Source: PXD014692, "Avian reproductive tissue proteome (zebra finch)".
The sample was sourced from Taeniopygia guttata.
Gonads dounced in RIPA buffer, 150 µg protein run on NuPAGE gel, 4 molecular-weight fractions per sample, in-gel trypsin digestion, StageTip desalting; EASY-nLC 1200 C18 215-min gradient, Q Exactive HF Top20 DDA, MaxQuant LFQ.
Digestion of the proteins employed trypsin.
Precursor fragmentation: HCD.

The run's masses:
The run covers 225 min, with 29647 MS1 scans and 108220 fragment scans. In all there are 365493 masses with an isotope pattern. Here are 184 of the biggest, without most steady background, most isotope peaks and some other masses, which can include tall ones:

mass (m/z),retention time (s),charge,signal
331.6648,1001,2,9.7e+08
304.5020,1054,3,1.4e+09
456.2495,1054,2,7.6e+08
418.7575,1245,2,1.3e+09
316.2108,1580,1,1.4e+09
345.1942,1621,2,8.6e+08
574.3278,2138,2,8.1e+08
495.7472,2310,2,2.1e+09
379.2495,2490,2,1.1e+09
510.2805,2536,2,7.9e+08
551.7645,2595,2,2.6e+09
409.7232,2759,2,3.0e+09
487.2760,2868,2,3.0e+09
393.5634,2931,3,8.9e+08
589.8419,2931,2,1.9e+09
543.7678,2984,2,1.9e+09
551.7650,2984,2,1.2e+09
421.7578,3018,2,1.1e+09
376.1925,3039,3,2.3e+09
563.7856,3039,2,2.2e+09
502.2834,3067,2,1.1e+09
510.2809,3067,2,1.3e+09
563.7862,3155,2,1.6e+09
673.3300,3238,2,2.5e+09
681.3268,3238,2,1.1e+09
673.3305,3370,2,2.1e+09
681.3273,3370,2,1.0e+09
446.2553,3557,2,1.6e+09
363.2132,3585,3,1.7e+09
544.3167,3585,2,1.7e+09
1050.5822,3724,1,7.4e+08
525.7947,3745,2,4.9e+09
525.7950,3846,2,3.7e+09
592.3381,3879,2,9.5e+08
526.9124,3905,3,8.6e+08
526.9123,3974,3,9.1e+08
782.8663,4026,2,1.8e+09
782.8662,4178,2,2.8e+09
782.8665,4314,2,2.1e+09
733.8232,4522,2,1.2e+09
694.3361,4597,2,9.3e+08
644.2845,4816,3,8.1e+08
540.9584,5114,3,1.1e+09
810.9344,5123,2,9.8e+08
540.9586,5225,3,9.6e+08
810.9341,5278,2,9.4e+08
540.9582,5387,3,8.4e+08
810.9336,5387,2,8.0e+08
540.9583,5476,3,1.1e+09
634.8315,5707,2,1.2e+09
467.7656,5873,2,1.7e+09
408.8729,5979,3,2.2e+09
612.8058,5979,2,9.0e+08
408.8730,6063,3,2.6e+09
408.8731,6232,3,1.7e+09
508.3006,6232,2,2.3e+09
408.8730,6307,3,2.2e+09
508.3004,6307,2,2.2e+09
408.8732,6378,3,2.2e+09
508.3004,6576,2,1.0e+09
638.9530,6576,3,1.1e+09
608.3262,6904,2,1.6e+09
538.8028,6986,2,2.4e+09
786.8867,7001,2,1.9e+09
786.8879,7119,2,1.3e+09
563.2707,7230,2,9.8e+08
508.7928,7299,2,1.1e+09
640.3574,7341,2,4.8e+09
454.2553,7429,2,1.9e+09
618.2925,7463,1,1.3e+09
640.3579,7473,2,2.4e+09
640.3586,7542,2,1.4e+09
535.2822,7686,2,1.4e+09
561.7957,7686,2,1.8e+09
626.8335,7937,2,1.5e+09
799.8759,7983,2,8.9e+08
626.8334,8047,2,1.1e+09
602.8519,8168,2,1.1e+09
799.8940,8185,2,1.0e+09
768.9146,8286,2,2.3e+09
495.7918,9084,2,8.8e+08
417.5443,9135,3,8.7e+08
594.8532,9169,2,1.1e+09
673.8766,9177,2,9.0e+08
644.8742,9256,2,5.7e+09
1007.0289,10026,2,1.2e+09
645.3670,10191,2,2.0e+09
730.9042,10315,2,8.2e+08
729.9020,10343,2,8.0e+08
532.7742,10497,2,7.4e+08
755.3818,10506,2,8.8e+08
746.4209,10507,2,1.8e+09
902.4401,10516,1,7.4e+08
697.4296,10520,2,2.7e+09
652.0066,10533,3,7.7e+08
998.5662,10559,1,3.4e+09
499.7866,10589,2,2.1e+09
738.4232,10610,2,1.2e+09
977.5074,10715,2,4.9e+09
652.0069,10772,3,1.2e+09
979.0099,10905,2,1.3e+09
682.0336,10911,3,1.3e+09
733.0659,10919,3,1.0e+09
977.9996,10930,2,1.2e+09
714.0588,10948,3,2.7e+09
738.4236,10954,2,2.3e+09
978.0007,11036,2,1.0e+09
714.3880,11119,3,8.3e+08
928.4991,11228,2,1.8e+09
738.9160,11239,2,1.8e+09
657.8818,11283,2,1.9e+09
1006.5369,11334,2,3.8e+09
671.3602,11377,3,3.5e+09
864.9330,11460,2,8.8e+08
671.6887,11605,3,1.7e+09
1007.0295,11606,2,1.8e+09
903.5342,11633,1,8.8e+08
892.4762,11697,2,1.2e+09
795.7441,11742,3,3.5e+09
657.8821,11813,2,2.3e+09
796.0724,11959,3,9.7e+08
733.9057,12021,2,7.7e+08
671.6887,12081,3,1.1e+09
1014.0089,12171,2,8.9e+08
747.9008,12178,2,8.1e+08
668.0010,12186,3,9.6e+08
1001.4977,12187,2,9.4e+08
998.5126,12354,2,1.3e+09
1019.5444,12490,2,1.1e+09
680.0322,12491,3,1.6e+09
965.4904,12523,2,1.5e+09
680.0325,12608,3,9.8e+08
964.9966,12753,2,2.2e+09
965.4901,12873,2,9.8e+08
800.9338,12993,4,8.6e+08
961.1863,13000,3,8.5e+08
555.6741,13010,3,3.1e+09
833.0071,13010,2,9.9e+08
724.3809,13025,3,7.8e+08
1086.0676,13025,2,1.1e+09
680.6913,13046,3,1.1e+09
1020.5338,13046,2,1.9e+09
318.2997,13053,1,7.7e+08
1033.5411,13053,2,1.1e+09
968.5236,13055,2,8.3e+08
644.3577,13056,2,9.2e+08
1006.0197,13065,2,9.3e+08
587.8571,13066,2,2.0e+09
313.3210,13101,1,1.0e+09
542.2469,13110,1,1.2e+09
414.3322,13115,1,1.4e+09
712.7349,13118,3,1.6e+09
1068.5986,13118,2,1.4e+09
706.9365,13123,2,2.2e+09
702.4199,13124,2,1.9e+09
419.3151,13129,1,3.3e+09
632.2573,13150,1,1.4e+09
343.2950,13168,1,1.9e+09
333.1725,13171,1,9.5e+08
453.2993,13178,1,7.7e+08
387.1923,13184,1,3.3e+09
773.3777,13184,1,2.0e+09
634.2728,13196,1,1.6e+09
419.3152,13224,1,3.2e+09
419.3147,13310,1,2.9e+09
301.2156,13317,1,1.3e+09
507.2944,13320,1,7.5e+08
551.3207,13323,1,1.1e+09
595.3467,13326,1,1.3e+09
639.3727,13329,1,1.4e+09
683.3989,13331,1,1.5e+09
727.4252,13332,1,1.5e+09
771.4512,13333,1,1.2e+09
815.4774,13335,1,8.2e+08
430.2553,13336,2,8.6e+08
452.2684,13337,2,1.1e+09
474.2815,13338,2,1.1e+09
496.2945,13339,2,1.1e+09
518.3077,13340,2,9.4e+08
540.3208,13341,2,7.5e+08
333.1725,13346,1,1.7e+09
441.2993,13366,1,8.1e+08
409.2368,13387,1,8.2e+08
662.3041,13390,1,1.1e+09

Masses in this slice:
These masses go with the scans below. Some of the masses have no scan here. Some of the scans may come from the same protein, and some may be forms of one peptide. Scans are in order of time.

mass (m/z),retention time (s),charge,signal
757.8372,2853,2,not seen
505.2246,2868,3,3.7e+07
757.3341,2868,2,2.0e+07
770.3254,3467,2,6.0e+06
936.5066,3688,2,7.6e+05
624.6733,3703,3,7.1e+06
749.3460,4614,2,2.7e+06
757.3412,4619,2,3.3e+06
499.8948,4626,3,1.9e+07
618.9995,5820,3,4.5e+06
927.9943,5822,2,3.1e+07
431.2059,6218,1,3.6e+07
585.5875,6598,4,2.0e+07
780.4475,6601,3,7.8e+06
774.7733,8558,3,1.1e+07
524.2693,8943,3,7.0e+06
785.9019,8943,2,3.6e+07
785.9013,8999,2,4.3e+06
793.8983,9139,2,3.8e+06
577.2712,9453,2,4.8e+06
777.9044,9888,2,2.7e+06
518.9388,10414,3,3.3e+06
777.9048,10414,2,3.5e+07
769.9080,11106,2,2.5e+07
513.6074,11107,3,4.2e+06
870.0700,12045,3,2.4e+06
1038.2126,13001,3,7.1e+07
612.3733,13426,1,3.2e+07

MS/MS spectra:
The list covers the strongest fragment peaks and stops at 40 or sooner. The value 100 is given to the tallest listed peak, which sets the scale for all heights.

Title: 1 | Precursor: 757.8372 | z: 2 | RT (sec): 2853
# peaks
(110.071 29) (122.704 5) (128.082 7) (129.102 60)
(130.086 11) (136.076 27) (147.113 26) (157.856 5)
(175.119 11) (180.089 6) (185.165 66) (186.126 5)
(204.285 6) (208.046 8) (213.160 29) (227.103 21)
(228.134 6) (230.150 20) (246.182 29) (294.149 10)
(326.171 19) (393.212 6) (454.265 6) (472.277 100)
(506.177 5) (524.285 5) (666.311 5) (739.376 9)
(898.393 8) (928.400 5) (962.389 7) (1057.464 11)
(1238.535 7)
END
Peak identities: 147.113: y1; 294.149: y2; 962.389: y7; 213.160: b2; 666.311: b6; 928.400: b8; 1057.464: b9; 129.102: y1-H2O; 130.086: y1-NH3; 230.150: y2-CH4SO; 393.212: y3-CH4SO; 898.393: y7-CH4SO; 185.165: a2; 110.071: imm. H; 136.076: imm. Y
Proposed peptides:
* LVDSHNFDEYM(+15.99)K at M+1: 0.99

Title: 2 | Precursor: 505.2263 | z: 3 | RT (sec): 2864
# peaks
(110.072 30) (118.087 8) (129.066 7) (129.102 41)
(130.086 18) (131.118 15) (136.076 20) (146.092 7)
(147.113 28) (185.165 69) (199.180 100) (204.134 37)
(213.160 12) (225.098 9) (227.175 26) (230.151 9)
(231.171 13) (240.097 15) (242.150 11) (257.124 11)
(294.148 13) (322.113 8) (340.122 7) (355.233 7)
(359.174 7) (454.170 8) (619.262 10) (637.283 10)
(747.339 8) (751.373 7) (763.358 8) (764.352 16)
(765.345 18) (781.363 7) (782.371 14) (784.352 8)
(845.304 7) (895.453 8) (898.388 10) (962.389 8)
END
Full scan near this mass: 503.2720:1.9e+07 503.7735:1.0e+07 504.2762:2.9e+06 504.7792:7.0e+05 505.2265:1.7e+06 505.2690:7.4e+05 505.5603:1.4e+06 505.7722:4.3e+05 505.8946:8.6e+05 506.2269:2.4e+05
Peak identities: 147.113: y1; 294.148: y2; 962.389: y7; 213.160: b2; 129.102: y1-H2O; 130.086: y1-NH3; 230.151: y2-CH4SO; 637.283: y5-CH4SO; 784.352: y6-CH4SO; 898.388: y7-CH4SO; 185.165: a2; 454.170: internal DSHN; 110.072: imm. H; 136.076: imm. Y
Proposed peptides:
* LVDSHNFDEYM(+15.99)K: 0.90

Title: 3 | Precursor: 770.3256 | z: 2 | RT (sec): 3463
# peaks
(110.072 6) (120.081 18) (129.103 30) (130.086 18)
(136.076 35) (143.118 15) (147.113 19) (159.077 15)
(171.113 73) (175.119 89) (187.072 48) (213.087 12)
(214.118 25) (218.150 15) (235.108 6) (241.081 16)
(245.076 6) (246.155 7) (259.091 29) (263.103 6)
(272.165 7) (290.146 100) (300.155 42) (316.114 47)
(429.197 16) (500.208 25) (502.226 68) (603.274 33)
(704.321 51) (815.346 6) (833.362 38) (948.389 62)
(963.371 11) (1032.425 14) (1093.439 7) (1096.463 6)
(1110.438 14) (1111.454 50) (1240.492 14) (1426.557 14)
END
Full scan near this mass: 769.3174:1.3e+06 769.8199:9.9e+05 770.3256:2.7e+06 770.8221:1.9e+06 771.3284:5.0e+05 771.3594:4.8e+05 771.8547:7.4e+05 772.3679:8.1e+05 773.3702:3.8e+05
Peak identities: -
Proposed peptides: no peptide assigned

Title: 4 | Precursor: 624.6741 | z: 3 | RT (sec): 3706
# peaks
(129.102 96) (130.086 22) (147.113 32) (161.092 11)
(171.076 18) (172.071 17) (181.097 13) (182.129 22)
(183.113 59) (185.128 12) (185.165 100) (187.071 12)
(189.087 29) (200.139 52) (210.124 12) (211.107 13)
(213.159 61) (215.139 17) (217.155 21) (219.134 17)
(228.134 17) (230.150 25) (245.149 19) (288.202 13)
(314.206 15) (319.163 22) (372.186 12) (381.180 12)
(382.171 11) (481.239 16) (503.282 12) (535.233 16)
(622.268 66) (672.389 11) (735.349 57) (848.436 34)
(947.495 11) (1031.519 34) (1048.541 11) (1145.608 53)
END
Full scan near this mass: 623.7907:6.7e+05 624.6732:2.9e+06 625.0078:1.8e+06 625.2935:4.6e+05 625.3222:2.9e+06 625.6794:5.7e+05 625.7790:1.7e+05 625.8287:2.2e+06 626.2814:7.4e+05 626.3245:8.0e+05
Peak identities: 147.113: y1; 319.163: y3; 535.233: y5; 622.268: y6; 735.349: y7; 848.436: y8; 947.495: y9; 1048.541: y10; 1145.608: y11; 228.134: b2; 129.102: y1-H2O; 130.086: y1-NH3; 1031.519: y10-NH3; 210.124: b2-H2O; 211.107: b2-NH3; 382.171: b4-NH3; 481.239: b5-NH3; 200.139: a2; 172.071: internal GN; 185.165: internal VI-CO; 187.071: internal EG; 213.159: internal VI; 230.150: internal TK; 314.206: internal TVI; 372.186: internal GNVT
Proposed peptides:
* QVGNVTKPTVIISSEGDK: 0.99

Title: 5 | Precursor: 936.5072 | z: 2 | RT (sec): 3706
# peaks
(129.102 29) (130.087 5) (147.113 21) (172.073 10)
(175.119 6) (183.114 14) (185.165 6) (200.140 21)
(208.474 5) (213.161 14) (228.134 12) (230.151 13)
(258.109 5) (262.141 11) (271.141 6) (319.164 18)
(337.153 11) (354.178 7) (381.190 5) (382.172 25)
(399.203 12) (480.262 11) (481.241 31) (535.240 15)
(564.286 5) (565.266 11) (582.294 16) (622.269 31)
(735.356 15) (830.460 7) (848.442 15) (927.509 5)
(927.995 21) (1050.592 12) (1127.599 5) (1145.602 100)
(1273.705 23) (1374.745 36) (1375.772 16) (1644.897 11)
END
Same neutral mass as scan 4, in a different charge state and at about the same time. Shared peaks include that scan's b2, y1, y3, y5, y6, y7, y8 and y11.
Peak identities: 147.113: y1; 262.141: y2; 319.164: y3; 535.240: y5; 622.269: y6; 735.356: y7; 848.442: y8; 1145.602: y11; 1273.705: y12; 1374.745: y13; 1644.897: y16; 228.134: b2; 399.203: b4; 129.102: y1-H2O; 130.087: y1-NH3; 1127.599: y11-H2O; 381.190: b4-H2O; 382.172: b4-NH3; 480.262: b5-H2O; 481.241: b5-NH3; 582.294: b6-NH3; 200.140: a2; 927.509: p-H2O(2+); 927.995: p-NH3(2+); 172.073: internal GN; 185.165: internal VI-CO; 213.161: internal VI; 230.151: internal TK; 271.141: internal VGN
Proposed peptides:
* QVGNVTKPTVIISSEGDK: 0.99

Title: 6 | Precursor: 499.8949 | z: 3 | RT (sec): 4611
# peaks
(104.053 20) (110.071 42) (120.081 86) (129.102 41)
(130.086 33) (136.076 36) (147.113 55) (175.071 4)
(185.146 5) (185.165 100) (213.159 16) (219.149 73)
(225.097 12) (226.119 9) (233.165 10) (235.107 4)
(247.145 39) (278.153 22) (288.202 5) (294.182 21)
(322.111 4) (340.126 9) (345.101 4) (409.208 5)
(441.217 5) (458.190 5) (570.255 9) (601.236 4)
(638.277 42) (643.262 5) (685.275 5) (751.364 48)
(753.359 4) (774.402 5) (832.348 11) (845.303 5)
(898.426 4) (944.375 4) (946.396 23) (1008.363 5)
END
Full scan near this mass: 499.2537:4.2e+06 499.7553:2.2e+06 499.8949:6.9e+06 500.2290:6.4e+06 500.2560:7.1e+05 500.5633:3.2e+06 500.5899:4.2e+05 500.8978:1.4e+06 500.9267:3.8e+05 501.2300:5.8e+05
Relative to scan 2, the neutral mass is about 15.99 Da lighter. The peaks in common include that scan's b2 and y1. Moved by the same mass: scan 2's y2 to 278.153, y7 to 946.396.
Peak identities: 147.113: y1; 278.153: y2; 441.217: y3; 570.255: y4; 685.275: y5; 832.348: y6; 946.396: y7; 643.262: y10(2+); 213.159: b2; 129.102: y1-H2O; 130.086: y1-NH3; 185.165: a2; 225.097: internal SH; 340.126: internal DSH; 104.053: imm. M; 110.071: imm. H; 120.081: imm. F; 136.076: imm. Y
Proposed peptides:
* LVDSHNFDEYMK: 0.99
Probably co-isolated: VFIGGDDFK [z=2] - 247.145: b2; 294.182: y2; 409.208: y3; 638.277: y6; 751.364: y7; 898.426: y8

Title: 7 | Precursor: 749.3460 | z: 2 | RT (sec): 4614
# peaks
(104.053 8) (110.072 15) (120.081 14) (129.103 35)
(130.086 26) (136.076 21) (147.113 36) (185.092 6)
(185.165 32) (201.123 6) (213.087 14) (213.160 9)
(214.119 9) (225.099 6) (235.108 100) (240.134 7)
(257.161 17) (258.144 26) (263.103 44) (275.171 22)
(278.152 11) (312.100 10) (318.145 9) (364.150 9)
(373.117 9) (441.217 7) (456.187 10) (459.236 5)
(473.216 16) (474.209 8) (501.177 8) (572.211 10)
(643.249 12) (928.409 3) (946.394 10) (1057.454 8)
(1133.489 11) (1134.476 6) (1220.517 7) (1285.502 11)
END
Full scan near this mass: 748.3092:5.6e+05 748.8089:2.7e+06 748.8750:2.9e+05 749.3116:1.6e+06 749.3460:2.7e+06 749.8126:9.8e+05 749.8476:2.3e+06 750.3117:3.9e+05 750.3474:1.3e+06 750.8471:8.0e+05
Same neutral mass as scan 6, at another charge and at about the same time. Recurring here: that scan's b2, y1, y2, y3, y7 and y10(2+).
Peak identities: 147.113: y1; 278.152: y2; 441.217: y3; 946.394: y7; 1285.502: y10; 643.249: y10(2+); 213.160: b2; 928.409: b8; 1057.454: b9; 1220.517: b10; 129.103: y1-H2O; 130.086: y1-NH3; 185.165: a2; 104.053: imm. M; 110.072: imm. H; 120.081: imm. F; 136.076: imm. Y
Proposed peptides:
* LVDSHNFDEYMK: 0.90

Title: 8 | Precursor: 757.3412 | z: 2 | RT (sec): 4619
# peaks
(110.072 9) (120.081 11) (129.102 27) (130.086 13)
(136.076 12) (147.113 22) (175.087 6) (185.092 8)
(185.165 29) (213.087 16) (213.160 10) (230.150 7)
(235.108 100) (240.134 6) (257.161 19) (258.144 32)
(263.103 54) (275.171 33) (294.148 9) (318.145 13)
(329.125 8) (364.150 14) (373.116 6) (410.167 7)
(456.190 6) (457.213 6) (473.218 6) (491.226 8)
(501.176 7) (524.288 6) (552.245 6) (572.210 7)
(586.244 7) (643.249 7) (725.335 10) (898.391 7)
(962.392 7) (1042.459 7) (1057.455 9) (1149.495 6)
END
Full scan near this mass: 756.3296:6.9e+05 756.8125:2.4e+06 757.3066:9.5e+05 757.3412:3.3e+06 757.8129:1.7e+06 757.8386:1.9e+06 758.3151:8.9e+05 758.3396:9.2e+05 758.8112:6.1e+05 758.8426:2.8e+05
The same neutral mass as scan 2, at another charge, but 29 min later. Shared peaks include scan 2's b2, y1, y2 and y7.
Peak identities: 147.113: y1; 294.148: y2; 457.213: y3; 962.392: y7; 213.160: b2; 1057.455: b9; 129.102: y1-H2O; 130.086: y1-NH3; 230.150: y2-CH4SO; 898.391: y7-CH4SO; 185.165: a2; 725.335: p-CH4SO(2+); 110.072: imm. H; 120.081: imm. F; 136.076: imm. Y
Proposed peptides:
* LVDSHNFDEYM(+15.99)K: 0.90

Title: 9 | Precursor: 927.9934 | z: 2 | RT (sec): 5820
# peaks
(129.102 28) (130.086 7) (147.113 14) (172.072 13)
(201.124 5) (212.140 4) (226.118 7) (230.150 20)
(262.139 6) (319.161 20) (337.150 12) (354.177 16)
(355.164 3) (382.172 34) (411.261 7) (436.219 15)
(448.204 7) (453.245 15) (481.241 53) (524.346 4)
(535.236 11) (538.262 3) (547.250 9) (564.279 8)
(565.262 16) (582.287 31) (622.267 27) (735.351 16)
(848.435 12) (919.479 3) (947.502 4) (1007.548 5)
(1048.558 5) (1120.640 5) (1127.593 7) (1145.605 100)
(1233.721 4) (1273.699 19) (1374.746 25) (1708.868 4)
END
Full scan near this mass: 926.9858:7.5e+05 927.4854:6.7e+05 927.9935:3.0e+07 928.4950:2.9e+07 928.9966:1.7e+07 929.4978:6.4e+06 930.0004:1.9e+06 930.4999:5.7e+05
Against scan 5, this peptide measures about 17.03 Da lighter. The peaks in common include scan 5's y3, y5, y6, y7, y8, y11, y12 and y13. Shifted by that mass: that scan's b4 to 382.172.
Peak identities: 147.113: y1; 262.139: y2; 319.161: y3; 448.204: y4; 535.236: y5; 622.267: y6; 735.351: y7; 848.435: y8; 947.502: y9; 1048.558: y10; 1145.605: y11; 1273.699: y12; 1374.746: y13; 382.172: b4; 481.241: b5; 582.287: b6; 1007.548: b10; 1120.640: b11; 1233.721: b12; 1708.868: b17; 129.102: y1-H2O; 130.086: y1-NH3; 1127.593: y11-H2O; 564.279: b6-H2O; 565.262: b6-NH3; 354.177: a4; 453.245: a5; 919.479: p-NH3(2+); 172.072: internal GN; 201.124: internal VT; 212.140: internal TK-H2O; 230.150: internal TK; 411.261: internal PTVI; 524.346: internal PTVII
Proposed peptides:
* (-17.03)-QVGNVTKPTVIISSEGDK: 0.99

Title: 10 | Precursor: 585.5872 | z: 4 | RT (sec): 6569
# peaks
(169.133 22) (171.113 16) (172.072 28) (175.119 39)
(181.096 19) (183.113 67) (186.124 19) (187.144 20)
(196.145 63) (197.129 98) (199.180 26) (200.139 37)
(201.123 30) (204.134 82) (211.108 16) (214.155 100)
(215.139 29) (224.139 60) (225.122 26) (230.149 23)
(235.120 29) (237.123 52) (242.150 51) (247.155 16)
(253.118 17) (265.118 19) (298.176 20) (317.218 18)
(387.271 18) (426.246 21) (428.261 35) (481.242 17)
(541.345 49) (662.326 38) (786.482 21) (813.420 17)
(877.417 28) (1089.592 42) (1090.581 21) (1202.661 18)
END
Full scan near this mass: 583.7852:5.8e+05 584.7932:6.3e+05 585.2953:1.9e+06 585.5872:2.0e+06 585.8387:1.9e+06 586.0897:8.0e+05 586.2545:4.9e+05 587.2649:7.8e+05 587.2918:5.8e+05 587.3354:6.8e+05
Relative to scan 4, the neutral mass is about 467.32 Da heavier. Moved by the same mass: scan 4's y3 to 786.482 (y7 here), y6 to 1089.592 (y10 here), y7 to 1202.661 (y11 here).
Peak identities: 175.119: y1; 387.271: y3; 786.482: y7; 1089.592: y10; 1202.661: y11; 211.108: b2-NH3; 481.242: b5-NH3; 200.139: a2
Proposed peptides:
* QVGNVTKPTVIISSEGDKVVIR: 0.60

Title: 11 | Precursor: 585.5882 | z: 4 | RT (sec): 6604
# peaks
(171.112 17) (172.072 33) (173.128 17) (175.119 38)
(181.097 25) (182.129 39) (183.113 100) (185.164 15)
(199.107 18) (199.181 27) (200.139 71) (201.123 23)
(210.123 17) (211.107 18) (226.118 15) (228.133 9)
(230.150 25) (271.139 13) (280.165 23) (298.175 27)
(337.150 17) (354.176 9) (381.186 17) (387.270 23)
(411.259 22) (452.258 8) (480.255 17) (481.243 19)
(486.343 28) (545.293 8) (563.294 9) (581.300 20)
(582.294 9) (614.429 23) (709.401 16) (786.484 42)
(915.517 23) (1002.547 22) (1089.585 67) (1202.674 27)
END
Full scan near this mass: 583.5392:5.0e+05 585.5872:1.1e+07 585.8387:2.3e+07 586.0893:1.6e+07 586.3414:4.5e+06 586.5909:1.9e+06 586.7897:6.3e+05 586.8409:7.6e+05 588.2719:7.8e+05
Relative to scan 4, this peptide measures about 467.32 Da heavier. The peaks in common include scan 4's b2. Moved by the same mass: that scan's y1 to 614.429 (y5 here), y3 to 786.484 (y7 here), y5 to 1002.547 (y9 here), y6 to 1089.585 (y10 here), y7 to 1202.674 (y11 here).
Peak identities: 175.119: y1; 387.270: y3; 486.343: y4; 614.429: y5; 786.484: y7; 915.517: y8; 1002.547: y9; 1089.585: y10; 545.293: y10(2+); 1202.674: y11; 228.133: b2; 210.123: b2-H2O; 211.107: b2-NH3; 381.186: b4-H2O; 480.255: b5-H2O; 481.243: b5-NH3; 581.300: b6-H2O; 582.294: b6-NH3; 709.401: b7-H2O; 200.139: a2; 171.112: internal PT-CO; 172.072: internal GN; 173.128: internal VT-CO; 181.097: internal PT-H2O; 183.113: internal VT-H2O; 199.107: internal PT; 201.123: internal VT; 230.150: internal TK; 271.139: internal VGN; 280.165: internal PTV-H2O; 298.175: internal PTV; 411.259: internal PTVI
Proposed peptides:
* QVGNVTKPTVIISSEGDKVVIR: 0.90

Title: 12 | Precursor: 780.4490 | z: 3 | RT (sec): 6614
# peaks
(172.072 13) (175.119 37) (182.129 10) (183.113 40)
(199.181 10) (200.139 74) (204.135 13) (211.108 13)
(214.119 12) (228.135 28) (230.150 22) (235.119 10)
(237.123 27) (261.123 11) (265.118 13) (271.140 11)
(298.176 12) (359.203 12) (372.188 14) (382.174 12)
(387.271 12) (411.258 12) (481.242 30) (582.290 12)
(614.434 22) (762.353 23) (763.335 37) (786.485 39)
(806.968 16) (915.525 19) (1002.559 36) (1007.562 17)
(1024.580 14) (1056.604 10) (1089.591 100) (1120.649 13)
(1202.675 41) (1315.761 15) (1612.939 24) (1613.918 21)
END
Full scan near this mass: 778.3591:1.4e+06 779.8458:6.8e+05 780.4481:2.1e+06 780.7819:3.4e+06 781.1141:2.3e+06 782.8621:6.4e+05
Same neutral mass as scan 11, in a different charge state and at about the same time. Shared peaks include that scan's y1, y3, y5, y7, y8, y9, y10 and y11.
Peak identities: 175.119: y1; 387.271: y3; 614.434: y5; 786.485: y7; 915.525: y8; 1002.559: y9; 1089.591: y10; 1202.675: y11; 1315.761: y12; 1612.939: y15; 806.968: y15(2+); 1056.604: y20(2+); 228.135: b2; 1024.580: b10; 211.108: b2-NH3; 382.174: b4-NH3; 481.242: b5-NH3; 582.290: b6-NH3; 1007.562: b10-NH3; 200.139: a2; 172.072: internal GN; 214.119: internal NV; 230.150: internal TK; 271.140: internal VGN; 298.176: internal PTV; 372.188: internal GNVT; 411.258: internal PTVI
Proposed peptides:
* QVGNVTKPTVIISSEGDKVVIR: 0.99

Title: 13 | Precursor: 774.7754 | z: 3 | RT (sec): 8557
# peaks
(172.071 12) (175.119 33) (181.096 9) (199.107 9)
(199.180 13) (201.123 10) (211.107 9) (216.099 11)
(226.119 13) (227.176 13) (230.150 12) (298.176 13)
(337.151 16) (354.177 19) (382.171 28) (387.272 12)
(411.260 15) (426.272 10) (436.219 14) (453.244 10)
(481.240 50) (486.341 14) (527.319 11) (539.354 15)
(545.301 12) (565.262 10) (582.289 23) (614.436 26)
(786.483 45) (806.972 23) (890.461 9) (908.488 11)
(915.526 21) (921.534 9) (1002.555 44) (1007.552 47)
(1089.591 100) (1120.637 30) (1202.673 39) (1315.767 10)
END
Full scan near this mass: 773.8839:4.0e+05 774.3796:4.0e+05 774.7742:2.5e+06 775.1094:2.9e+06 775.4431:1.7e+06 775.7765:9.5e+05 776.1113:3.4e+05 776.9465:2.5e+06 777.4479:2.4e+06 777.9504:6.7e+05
Against scan 11, the neutral mass is about 17.02 Da lighter. Recurring here: that scan's y4, y5, y7, y8, y9, y10, y10(2+) and y11. Moved by the same mass: that scan's b2 to 211.107.
Peak identities: 175.119: y1; 387.272: y3; 486.341: y4; 614.436: y5; 786.483: y7; 915.526: y8; 1002.555: y9; 1089.591: y10; 545.301: y10(2+); 1202.673: y11; 1315.767: y12; 806.972: y15(2+); 921.534: y17(2+); 211.107: b2; 382.171: b4; 481.240: b5; 582.289: b6; 908.488: b9; 1007.552: b10; 1120.637: b11; 565.262: b6-NH3; 354.177: a4; 453.244: a5; 172.071: internal GN; 181.096: internal PT-H2O; 199.107: internal PT; 199.180: internal II-CO; 201.123: internal VT; 227.176: internal II; 230.150: internal TK; 298.176: internal PTV; 411.260: internal PTVI; 426.272: internal VTKP
Proposed peptides:
* (-17.03)-QVGNVTKPTVIISSEGDKVVIR: 0.99

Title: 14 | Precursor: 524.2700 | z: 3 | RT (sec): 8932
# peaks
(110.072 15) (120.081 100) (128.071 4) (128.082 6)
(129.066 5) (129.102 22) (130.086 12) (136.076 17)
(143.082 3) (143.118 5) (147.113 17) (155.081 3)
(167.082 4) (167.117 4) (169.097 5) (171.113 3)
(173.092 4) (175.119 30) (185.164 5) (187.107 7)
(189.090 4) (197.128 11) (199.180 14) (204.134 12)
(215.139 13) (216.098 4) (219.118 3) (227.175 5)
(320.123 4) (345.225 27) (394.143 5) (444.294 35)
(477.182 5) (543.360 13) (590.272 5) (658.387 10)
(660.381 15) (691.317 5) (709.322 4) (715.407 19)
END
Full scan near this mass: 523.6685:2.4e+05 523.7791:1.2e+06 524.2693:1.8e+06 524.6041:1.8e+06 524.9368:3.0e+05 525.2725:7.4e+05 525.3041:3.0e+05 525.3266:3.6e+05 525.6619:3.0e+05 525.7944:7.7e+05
Peak identities: 175.119: y1; 345.225: y3; 444.294: y4; 543.360: y5; 658.387: y6; 715.407: y7; 394.143: b3; 709.322: b6; 477.182: b4-H2O; 590.272: b5-H2O; 691.317: b6-H2O; 219.118: a2; 143.118: internal VA-CO; 171.113: internal VA; 197.128: internal TL-H2O; 215.139: internal TL; 320.123: internal FGD; 120.081: imm. F
Proposed peptides:
* M(+15.99)VM(+15.99)TLTFGDVVAVR: 0.99

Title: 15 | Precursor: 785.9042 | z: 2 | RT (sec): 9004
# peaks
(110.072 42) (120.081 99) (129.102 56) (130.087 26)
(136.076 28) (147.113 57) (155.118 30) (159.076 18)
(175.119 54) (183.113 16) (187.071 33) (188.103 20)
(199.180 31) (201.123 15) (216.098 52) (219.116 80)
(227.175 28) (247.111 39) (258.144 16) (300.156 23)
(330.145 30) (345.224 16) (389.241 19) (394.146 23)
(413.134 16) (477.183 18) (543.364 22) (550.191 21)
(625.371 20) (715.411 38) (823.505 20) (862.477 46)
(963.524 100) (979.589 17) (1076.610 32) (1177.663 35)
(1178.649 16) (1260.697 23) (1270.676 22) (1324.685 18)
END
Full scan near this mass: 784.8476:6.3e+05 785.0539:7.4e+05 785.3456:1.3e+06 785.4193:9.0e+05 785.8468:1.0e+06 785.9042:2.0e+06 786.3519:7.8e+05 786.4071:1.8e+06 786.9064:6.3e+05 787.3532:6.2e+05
The same neutral mass as scan 14, in a different charge state. The peaks in common include that scan's b3, y1, y3, y5 and y7.
Peak identities: 175.119: y1; 345.224: y3; 543.364: y5; 715.411: y7; 862.477: y8; 963.524: y9; 1076.610: y10; 1177.663: y11; 1324.685: y12; 247.111: b2; 394.146: b3; 1260.697: y12-CH4SO; 183.113: b2-CH4SO; 477.183: b4-H2O; 219.116: a2; 120.081: imm. F
Proposed peptides:
* M(+15.99)VM(+15.99)TLTFGDVVAVR: 0.99

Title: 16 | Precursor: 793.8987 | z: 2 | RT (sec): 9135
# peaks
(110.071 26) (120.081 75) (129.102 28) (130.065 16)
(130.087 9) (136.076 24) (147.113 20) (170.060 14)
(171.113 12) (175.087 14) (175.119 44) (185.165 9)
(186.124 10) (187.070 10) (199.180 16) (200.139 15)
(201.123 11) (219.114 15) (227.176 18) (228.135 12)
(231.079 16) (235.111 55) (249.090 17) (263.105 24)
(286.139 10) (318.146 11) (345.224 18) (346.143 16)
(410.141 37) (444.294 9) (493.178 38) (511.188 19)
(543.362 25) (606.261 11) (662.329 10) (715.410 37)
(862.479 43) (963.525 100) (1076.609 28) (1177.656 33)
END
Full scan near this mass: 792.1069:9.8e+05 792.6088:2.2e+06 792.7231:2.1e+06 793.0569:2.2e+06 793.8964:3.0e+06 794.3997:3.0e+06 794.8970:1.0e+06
Against scan 15, the neutral mass is about 15.99 Da heavier. Recurring here: scan 15's y1, y3, y5, y7, y8, y9, y10 and y11. Shifted by that mass: scan 15's b2 to 263.105, b3 to 410.141.
Peak identities: 175.119: y1; 345.224: y3; 444.294: y4; 543.362: y5; 715.410: y7; 862.479: y8; 963.525: y9; 1076.609: y10; 1177.656: y11; 263.105: b2; 410.141: b3; 511.188: b4; 346.143: b3-CH4SO; 493.178: b4-H2O; 606.261: b5-H2O; 235.111: a2; 171.113: internal VA; 231.079: internal M(+15.99)T-H2O; 249.090: internal M(+15.99)T; 120.081: imm. F
Proposed peptides:
* M(+31.99)VM(+15.99)TLTFGDVVAVR: 0.85

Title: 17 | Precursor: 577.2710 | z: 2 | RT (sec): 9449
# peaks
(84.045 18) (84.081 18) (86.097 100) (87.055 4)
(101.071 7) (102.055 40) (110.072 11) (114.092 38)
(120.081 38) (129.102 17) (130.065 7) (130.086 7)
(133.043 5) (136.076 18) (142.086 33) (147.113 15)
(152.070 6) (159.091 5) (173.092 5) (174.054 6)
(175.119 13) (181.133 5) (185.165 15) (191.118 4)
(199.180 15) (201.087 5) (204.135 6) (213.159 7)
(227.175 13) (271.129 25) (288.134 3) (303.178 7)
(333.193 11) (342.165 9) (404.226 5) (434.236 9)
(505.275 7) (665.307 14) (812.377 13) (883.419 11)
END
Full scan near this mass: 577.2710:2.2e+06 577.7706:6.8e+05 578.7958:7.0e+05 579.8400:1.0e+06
Peak identities: 147.113: y1; 333.193: y2; 434.236: y3; 505.275: y4; 665.307: y5; 812.377: y6; 883.419: y7; 142.086: b1; 271.129: b2; 342.165: b3; 129.102: y1-H2O; 130.086: y1-NH3; 114.092: a1; 84.045: imm. E-H2O; 84.081: imm. K-NH3; 102.055: imm. E; 120.081: imm. F; 133.043: imm. C(cam); 159.091: imm. W
Proposed peptides:
* (+42.01)-VEAFC(+57.02)ATWK: 0.99

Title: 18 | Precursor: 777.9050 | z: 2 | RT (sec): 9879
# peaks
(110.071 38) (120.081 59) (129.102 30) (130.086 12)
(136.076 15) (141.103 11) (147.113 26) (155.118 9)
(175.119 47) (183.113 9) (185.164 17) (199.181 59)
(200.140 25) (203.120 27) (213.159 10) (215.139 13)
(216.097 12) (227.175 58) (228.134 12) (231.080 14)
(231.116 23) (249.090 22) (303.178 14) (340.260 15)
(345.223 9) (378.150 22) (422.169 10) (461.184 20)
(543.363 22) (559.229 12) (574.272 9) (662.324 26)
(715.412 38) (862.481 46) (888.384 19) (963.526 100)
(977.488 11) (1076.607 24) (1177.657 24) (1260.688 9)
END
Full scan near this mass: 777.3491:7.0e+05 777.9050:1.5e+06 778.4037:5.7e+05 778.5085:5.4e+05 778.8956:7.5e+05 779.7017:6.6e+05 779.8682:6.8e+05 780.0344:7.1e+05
Against scan 14, the neutral mass is about 15.99 Da lighter. Shared peaks include scan 14's y1, y3, y5 and y7. Shifted by that mass: scan 14's b3 to 378.150.
Peak identities: 175.119: y1; 345.223: y3; 543.363: y5; 715.412: y7; 862.481: y8; 963.526: y9; 1076.607: y10; 1177.657: y11; 231.116: b2; 378.150: b3; 1260.688: y12-CH4SO; 461.184: b4-H2O; 574.272: b5-H2O; 203.120: a2; 215.139: internal TL; 231.080: internal M(+15.99)T-H2O; 249.090: internal M(+15.99)T; 120.081: imm. F
Proposed peptides:
* MVM(+15.99)TLTFGDVVAVR: 0.98

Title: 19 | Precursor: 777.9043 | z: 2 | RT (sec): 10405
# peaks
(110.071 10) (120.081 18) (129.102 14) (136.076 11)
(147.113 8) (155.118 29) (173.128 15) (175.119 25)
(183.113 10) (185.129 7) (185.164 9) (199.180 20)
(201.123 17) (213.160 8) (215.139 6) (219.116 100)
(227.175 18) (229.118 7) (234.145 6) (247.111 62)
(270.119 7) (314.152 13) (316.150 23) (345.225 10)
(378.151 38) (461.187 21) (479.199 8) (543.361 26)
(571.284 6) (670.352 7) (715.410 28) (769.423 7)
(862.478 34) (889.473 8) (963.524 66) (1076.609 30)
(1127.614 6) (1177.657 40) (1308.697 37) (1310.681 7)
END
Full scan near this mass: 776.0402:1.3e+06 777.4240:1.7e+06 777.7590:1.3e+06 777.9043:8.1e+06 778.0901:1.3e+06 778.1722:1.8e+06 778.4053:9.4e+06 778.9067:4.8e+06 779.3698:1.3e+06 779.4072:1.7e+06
Same precursor as scan 18, but 9 min later. A modification may sit on another residue here, which would move the fragments between the two sites. The peaks in common include scan 18's y1, y3, y5, y7, y8, y9, y10 and y11.
Peak identities: 175.119: y1; 345.225: y3; 543.361: y5; 715.410: y7; 862.478: y8; 963.524: y9; 1076.609: y10; 1177.657: y11; 1308.697: y12; 247.111: b2; 378.151: b3; 479.199: b4; 183.113: b2-CH4SO; 314.152: b3-CH4SO; 461.187: b4-H2O; 219.116: a2; 215.139: internal TL; 120.081: imm. F
Proposed peptides:
* M(+15.99)VMTLTFGDVVAVR: 0.99

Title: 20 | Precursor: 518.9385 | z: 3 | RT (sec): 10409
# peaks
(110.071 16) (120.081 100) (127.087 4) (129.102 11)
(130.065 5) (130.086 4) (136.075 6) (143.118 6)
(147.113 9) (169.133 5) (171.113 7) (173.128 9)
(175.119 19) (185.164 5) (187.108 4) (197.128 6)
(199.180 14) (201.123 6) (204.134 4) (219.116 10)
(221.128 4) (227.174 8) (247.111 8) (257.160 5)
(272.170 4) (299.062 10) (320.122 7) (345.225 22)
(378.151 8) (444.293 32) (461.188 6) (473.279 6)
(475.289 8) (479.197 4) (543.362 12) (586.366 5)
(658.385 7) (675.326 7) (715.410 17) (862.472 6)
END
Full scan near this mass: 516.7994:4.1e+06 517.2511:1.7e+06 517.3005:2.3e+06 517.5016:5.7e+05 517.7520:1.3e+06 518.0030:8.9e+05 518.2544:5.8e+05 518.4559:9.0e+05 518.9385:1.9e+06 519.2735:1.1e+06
The same neutral mass as scan 19, in a different charge state and at about the same time. Recurring here: that scan's b2, b3, b4, y1, y3, y5, y7 and y8.
Peak identities: 175.119: y1; 345.225: y3; 444.293: y4; 543.362: y5; 658.385: y6; 715.410: y7; 862.472: y8; 247.111: b2; 378.151: b3; 479.197: b4; 257.160: y2-NH3; 461.188: b4-H2O; 675.326: b6-H2O; 219.116: a2; 143.118: internal VA-CO; 171.113: internal VA; 320.122: internal FGD; 120.081: imm. F
Proposed peptides:
* M(+15.99)VMTLTFGDVVAVR: 0.90
* MVM(+15.99)TLTFGDVVAVR: 0.05
These differ only in where the modification sits.

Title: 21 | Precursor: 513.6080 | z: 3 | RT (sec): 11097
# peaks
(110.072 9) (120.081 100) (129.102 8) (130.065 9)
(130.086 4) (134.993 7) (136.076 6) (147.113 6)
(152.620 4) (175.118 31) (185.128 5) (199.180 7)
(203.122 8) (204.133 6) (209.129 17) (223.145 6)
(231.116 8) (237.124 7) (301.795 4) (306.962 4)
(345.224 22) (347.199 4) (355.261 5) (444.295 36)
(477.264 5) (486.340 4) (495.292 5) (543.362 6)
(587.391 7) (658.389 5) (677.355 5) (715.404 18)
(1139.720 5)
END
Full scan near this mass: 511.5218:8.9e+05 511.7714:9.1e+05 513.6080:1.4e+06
Against scan 20, this peptide measures about 15.99 Da lighter. The peaks in common include that scan's y1, y3, y4, y5, y6 and y7. Shifted by that mass: that scan's b2 to 231.116.
Peak identities: 175.118: y1; 345.224: y3; 444.295: y4; 543.362: y5; 658.389: y6; 715.404: y7; 231.116: b2; 203.122: a2; 120.081: imm. F
Proposed peptides:
* MVMTLTFGDVVAVR: 0.99

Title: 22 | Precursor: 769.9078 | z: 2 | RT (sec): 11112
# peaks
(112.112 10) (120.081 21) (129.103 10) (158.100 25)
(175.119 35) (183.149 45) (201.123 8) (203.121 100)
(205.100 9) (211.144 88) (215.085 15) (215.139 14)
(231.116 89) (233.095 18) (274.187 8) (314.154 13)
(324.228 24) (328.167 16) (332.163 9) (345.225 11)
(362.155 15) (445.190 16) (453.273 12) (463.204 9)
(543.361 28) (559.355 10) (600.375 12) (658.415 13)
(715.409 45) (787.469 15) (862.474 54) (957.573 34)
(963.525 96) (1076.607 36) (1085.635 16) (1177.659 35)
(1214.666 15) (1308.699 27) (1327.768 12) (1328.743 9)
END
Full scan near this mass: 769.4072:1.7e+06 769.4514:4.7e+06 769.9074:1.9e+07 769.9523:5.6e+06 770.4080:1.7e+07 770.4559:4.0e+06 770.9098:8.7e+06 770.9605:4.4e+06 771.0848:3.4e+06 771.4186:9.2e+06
Same neutral mass as scan 21, at another charge and at about the same time. The peaks in common include scan 21's b2, y1, y3, y5 and y7.
Peak identities: 175.119: y1; 274.187: y2; 345.225: y3; 543.361: y5; 715.409: y7; 862.474: y8; 963.525: y9; 1076.607: y10; 1177.659: y11; 1308.699: y12; 231.116: b2; 362.155: b3; 463.204: b4; 445.190: b4-H2O; 203.121: a2; 205.100: internal MT-CO; 215.085: internal MT-H2O; 215.139: internal TL; 233.095: internal MT; 314.154: internal VMT-H2O; 332.163: internal VMT; 120.081: imm. F
Proposed peptides:
* MVMTLTFGDVVAVR: 0.99

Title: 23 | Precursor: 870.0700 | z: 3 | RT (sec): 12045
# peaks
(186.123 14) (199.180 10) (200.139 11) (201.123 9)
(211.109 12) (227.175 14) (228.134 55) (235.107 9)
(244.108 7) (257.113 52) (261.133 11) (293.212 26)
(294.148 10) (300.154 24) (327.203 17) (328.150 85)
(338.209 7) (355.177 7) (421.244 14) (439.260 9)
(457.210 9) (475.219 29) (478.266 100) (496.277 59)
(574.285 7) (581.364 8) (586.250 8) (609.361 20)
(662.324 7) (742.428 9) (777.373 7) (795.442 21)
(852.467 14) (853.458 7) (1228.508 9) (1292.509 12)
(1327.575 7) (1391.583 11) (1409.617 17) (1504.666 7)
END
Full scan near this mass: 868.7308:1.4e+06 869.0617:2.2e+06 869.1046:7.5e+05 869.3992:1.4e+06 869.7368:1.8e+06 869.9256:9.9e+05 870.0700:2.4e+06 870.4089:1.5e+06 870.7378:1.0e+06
Peak identities: 294.148: y2; 457.210: y3; 586.250: y4; 300.154: b3; 211.109: b2-H2O; 201.123: a2
Proposed peptides:
* VEAFC(+57.02)ATWKLVDSHNFDEYM(+15.99)K at M+2: 0.50

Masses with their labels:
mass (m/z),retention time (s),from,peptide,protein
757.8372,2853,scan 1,LVDSHNFDEYM(+15.99)K at M+1,FABP7
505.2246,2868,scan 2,LVDSHNFDEYM(+15.99)K,FABP7
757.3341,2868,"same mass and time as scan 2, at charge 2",LVDSHNFDEYM(+15.99)K,FABP7
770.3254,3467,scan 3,unknown,-
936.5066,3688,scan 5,QVGNVTKPTVIISSEGDK,FABP7
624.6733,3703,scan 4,QVGNVTKPTVIISSEGDK,FABP7
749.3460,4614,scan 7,LVDSHNFDEYMK,FABP7
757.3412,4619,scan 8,LVDSHNFDEYM(+15.99)K,FABP7
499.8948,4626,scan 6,LVDSHNFDEYMK,FABP7
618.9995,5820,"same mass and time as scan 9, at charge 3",(-17.03)-QVGNVTKPTVIISSEGDK,FABP7
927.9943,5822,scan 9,(-17.03)-QVGNVTKPTVIISSEGDK,FABP7
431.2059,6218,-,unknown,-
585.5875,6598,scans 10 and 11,QVGNVTKPTVIISSEGDKVVIR,FABP7
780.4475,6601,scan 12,QVGNVTKPTVIISSEGDKVVIR,FABP7
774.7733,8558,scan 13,(-17.03)-QVGNVTKPTVIISSEGDKVVIR,FABP7
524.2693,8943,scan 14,M(+15.99)VM(+15.99)TLTFGDVVAVR,FABP7
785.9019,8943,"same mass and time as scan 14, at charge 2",M(+15.99)VM(+15.99)TLTFGDVVAVR,FABP7
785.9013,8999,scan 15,M(+15.99)VM(+15.99)TLTFGDVVAVR,FABP7
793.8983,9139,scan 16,M(+31.99)VM(+15.99)TLTFGDVVAVR,FABP7
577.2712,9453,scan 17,(+42.01)-VEAFC(+57.02)ATWK,FABP7
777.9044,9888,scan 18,MVM(+15.99)TLTFGDVVAVR,FABP7
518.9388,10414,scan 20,M(+15.99)VMTLTFGDVVAVR (site uncertain),FABP7
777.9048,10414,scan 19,M(+15.99)VMTLTFGDVVAVR,FABP7
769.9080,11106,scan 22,MVMTLTFGDVVAVR,FABP7
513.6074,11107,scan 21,MVMTLTFGDVVAVR,FABP7
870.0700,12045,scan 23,VEAFC(+57.02)ATWKLVDSHNFDEYM(+15.99)K at M+2 (uncertain),"FABP7, if the peptide is right"
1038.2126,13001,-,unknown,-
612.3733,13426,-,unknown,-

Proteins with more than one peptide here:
- Scans 1, 2, 4, 5, 6, 7, 8, 9, 11, 12, 13, 14, 15, 16, 17, 18, 19, 20, 21 and 22: 5 peptides of Fatty acid binding protein 7 (FABP7, H0ZNK7). These scans cover residues 2-22, 32-53 and 114-127 of its 132 residues. Scans 10 and 23 may belong here too.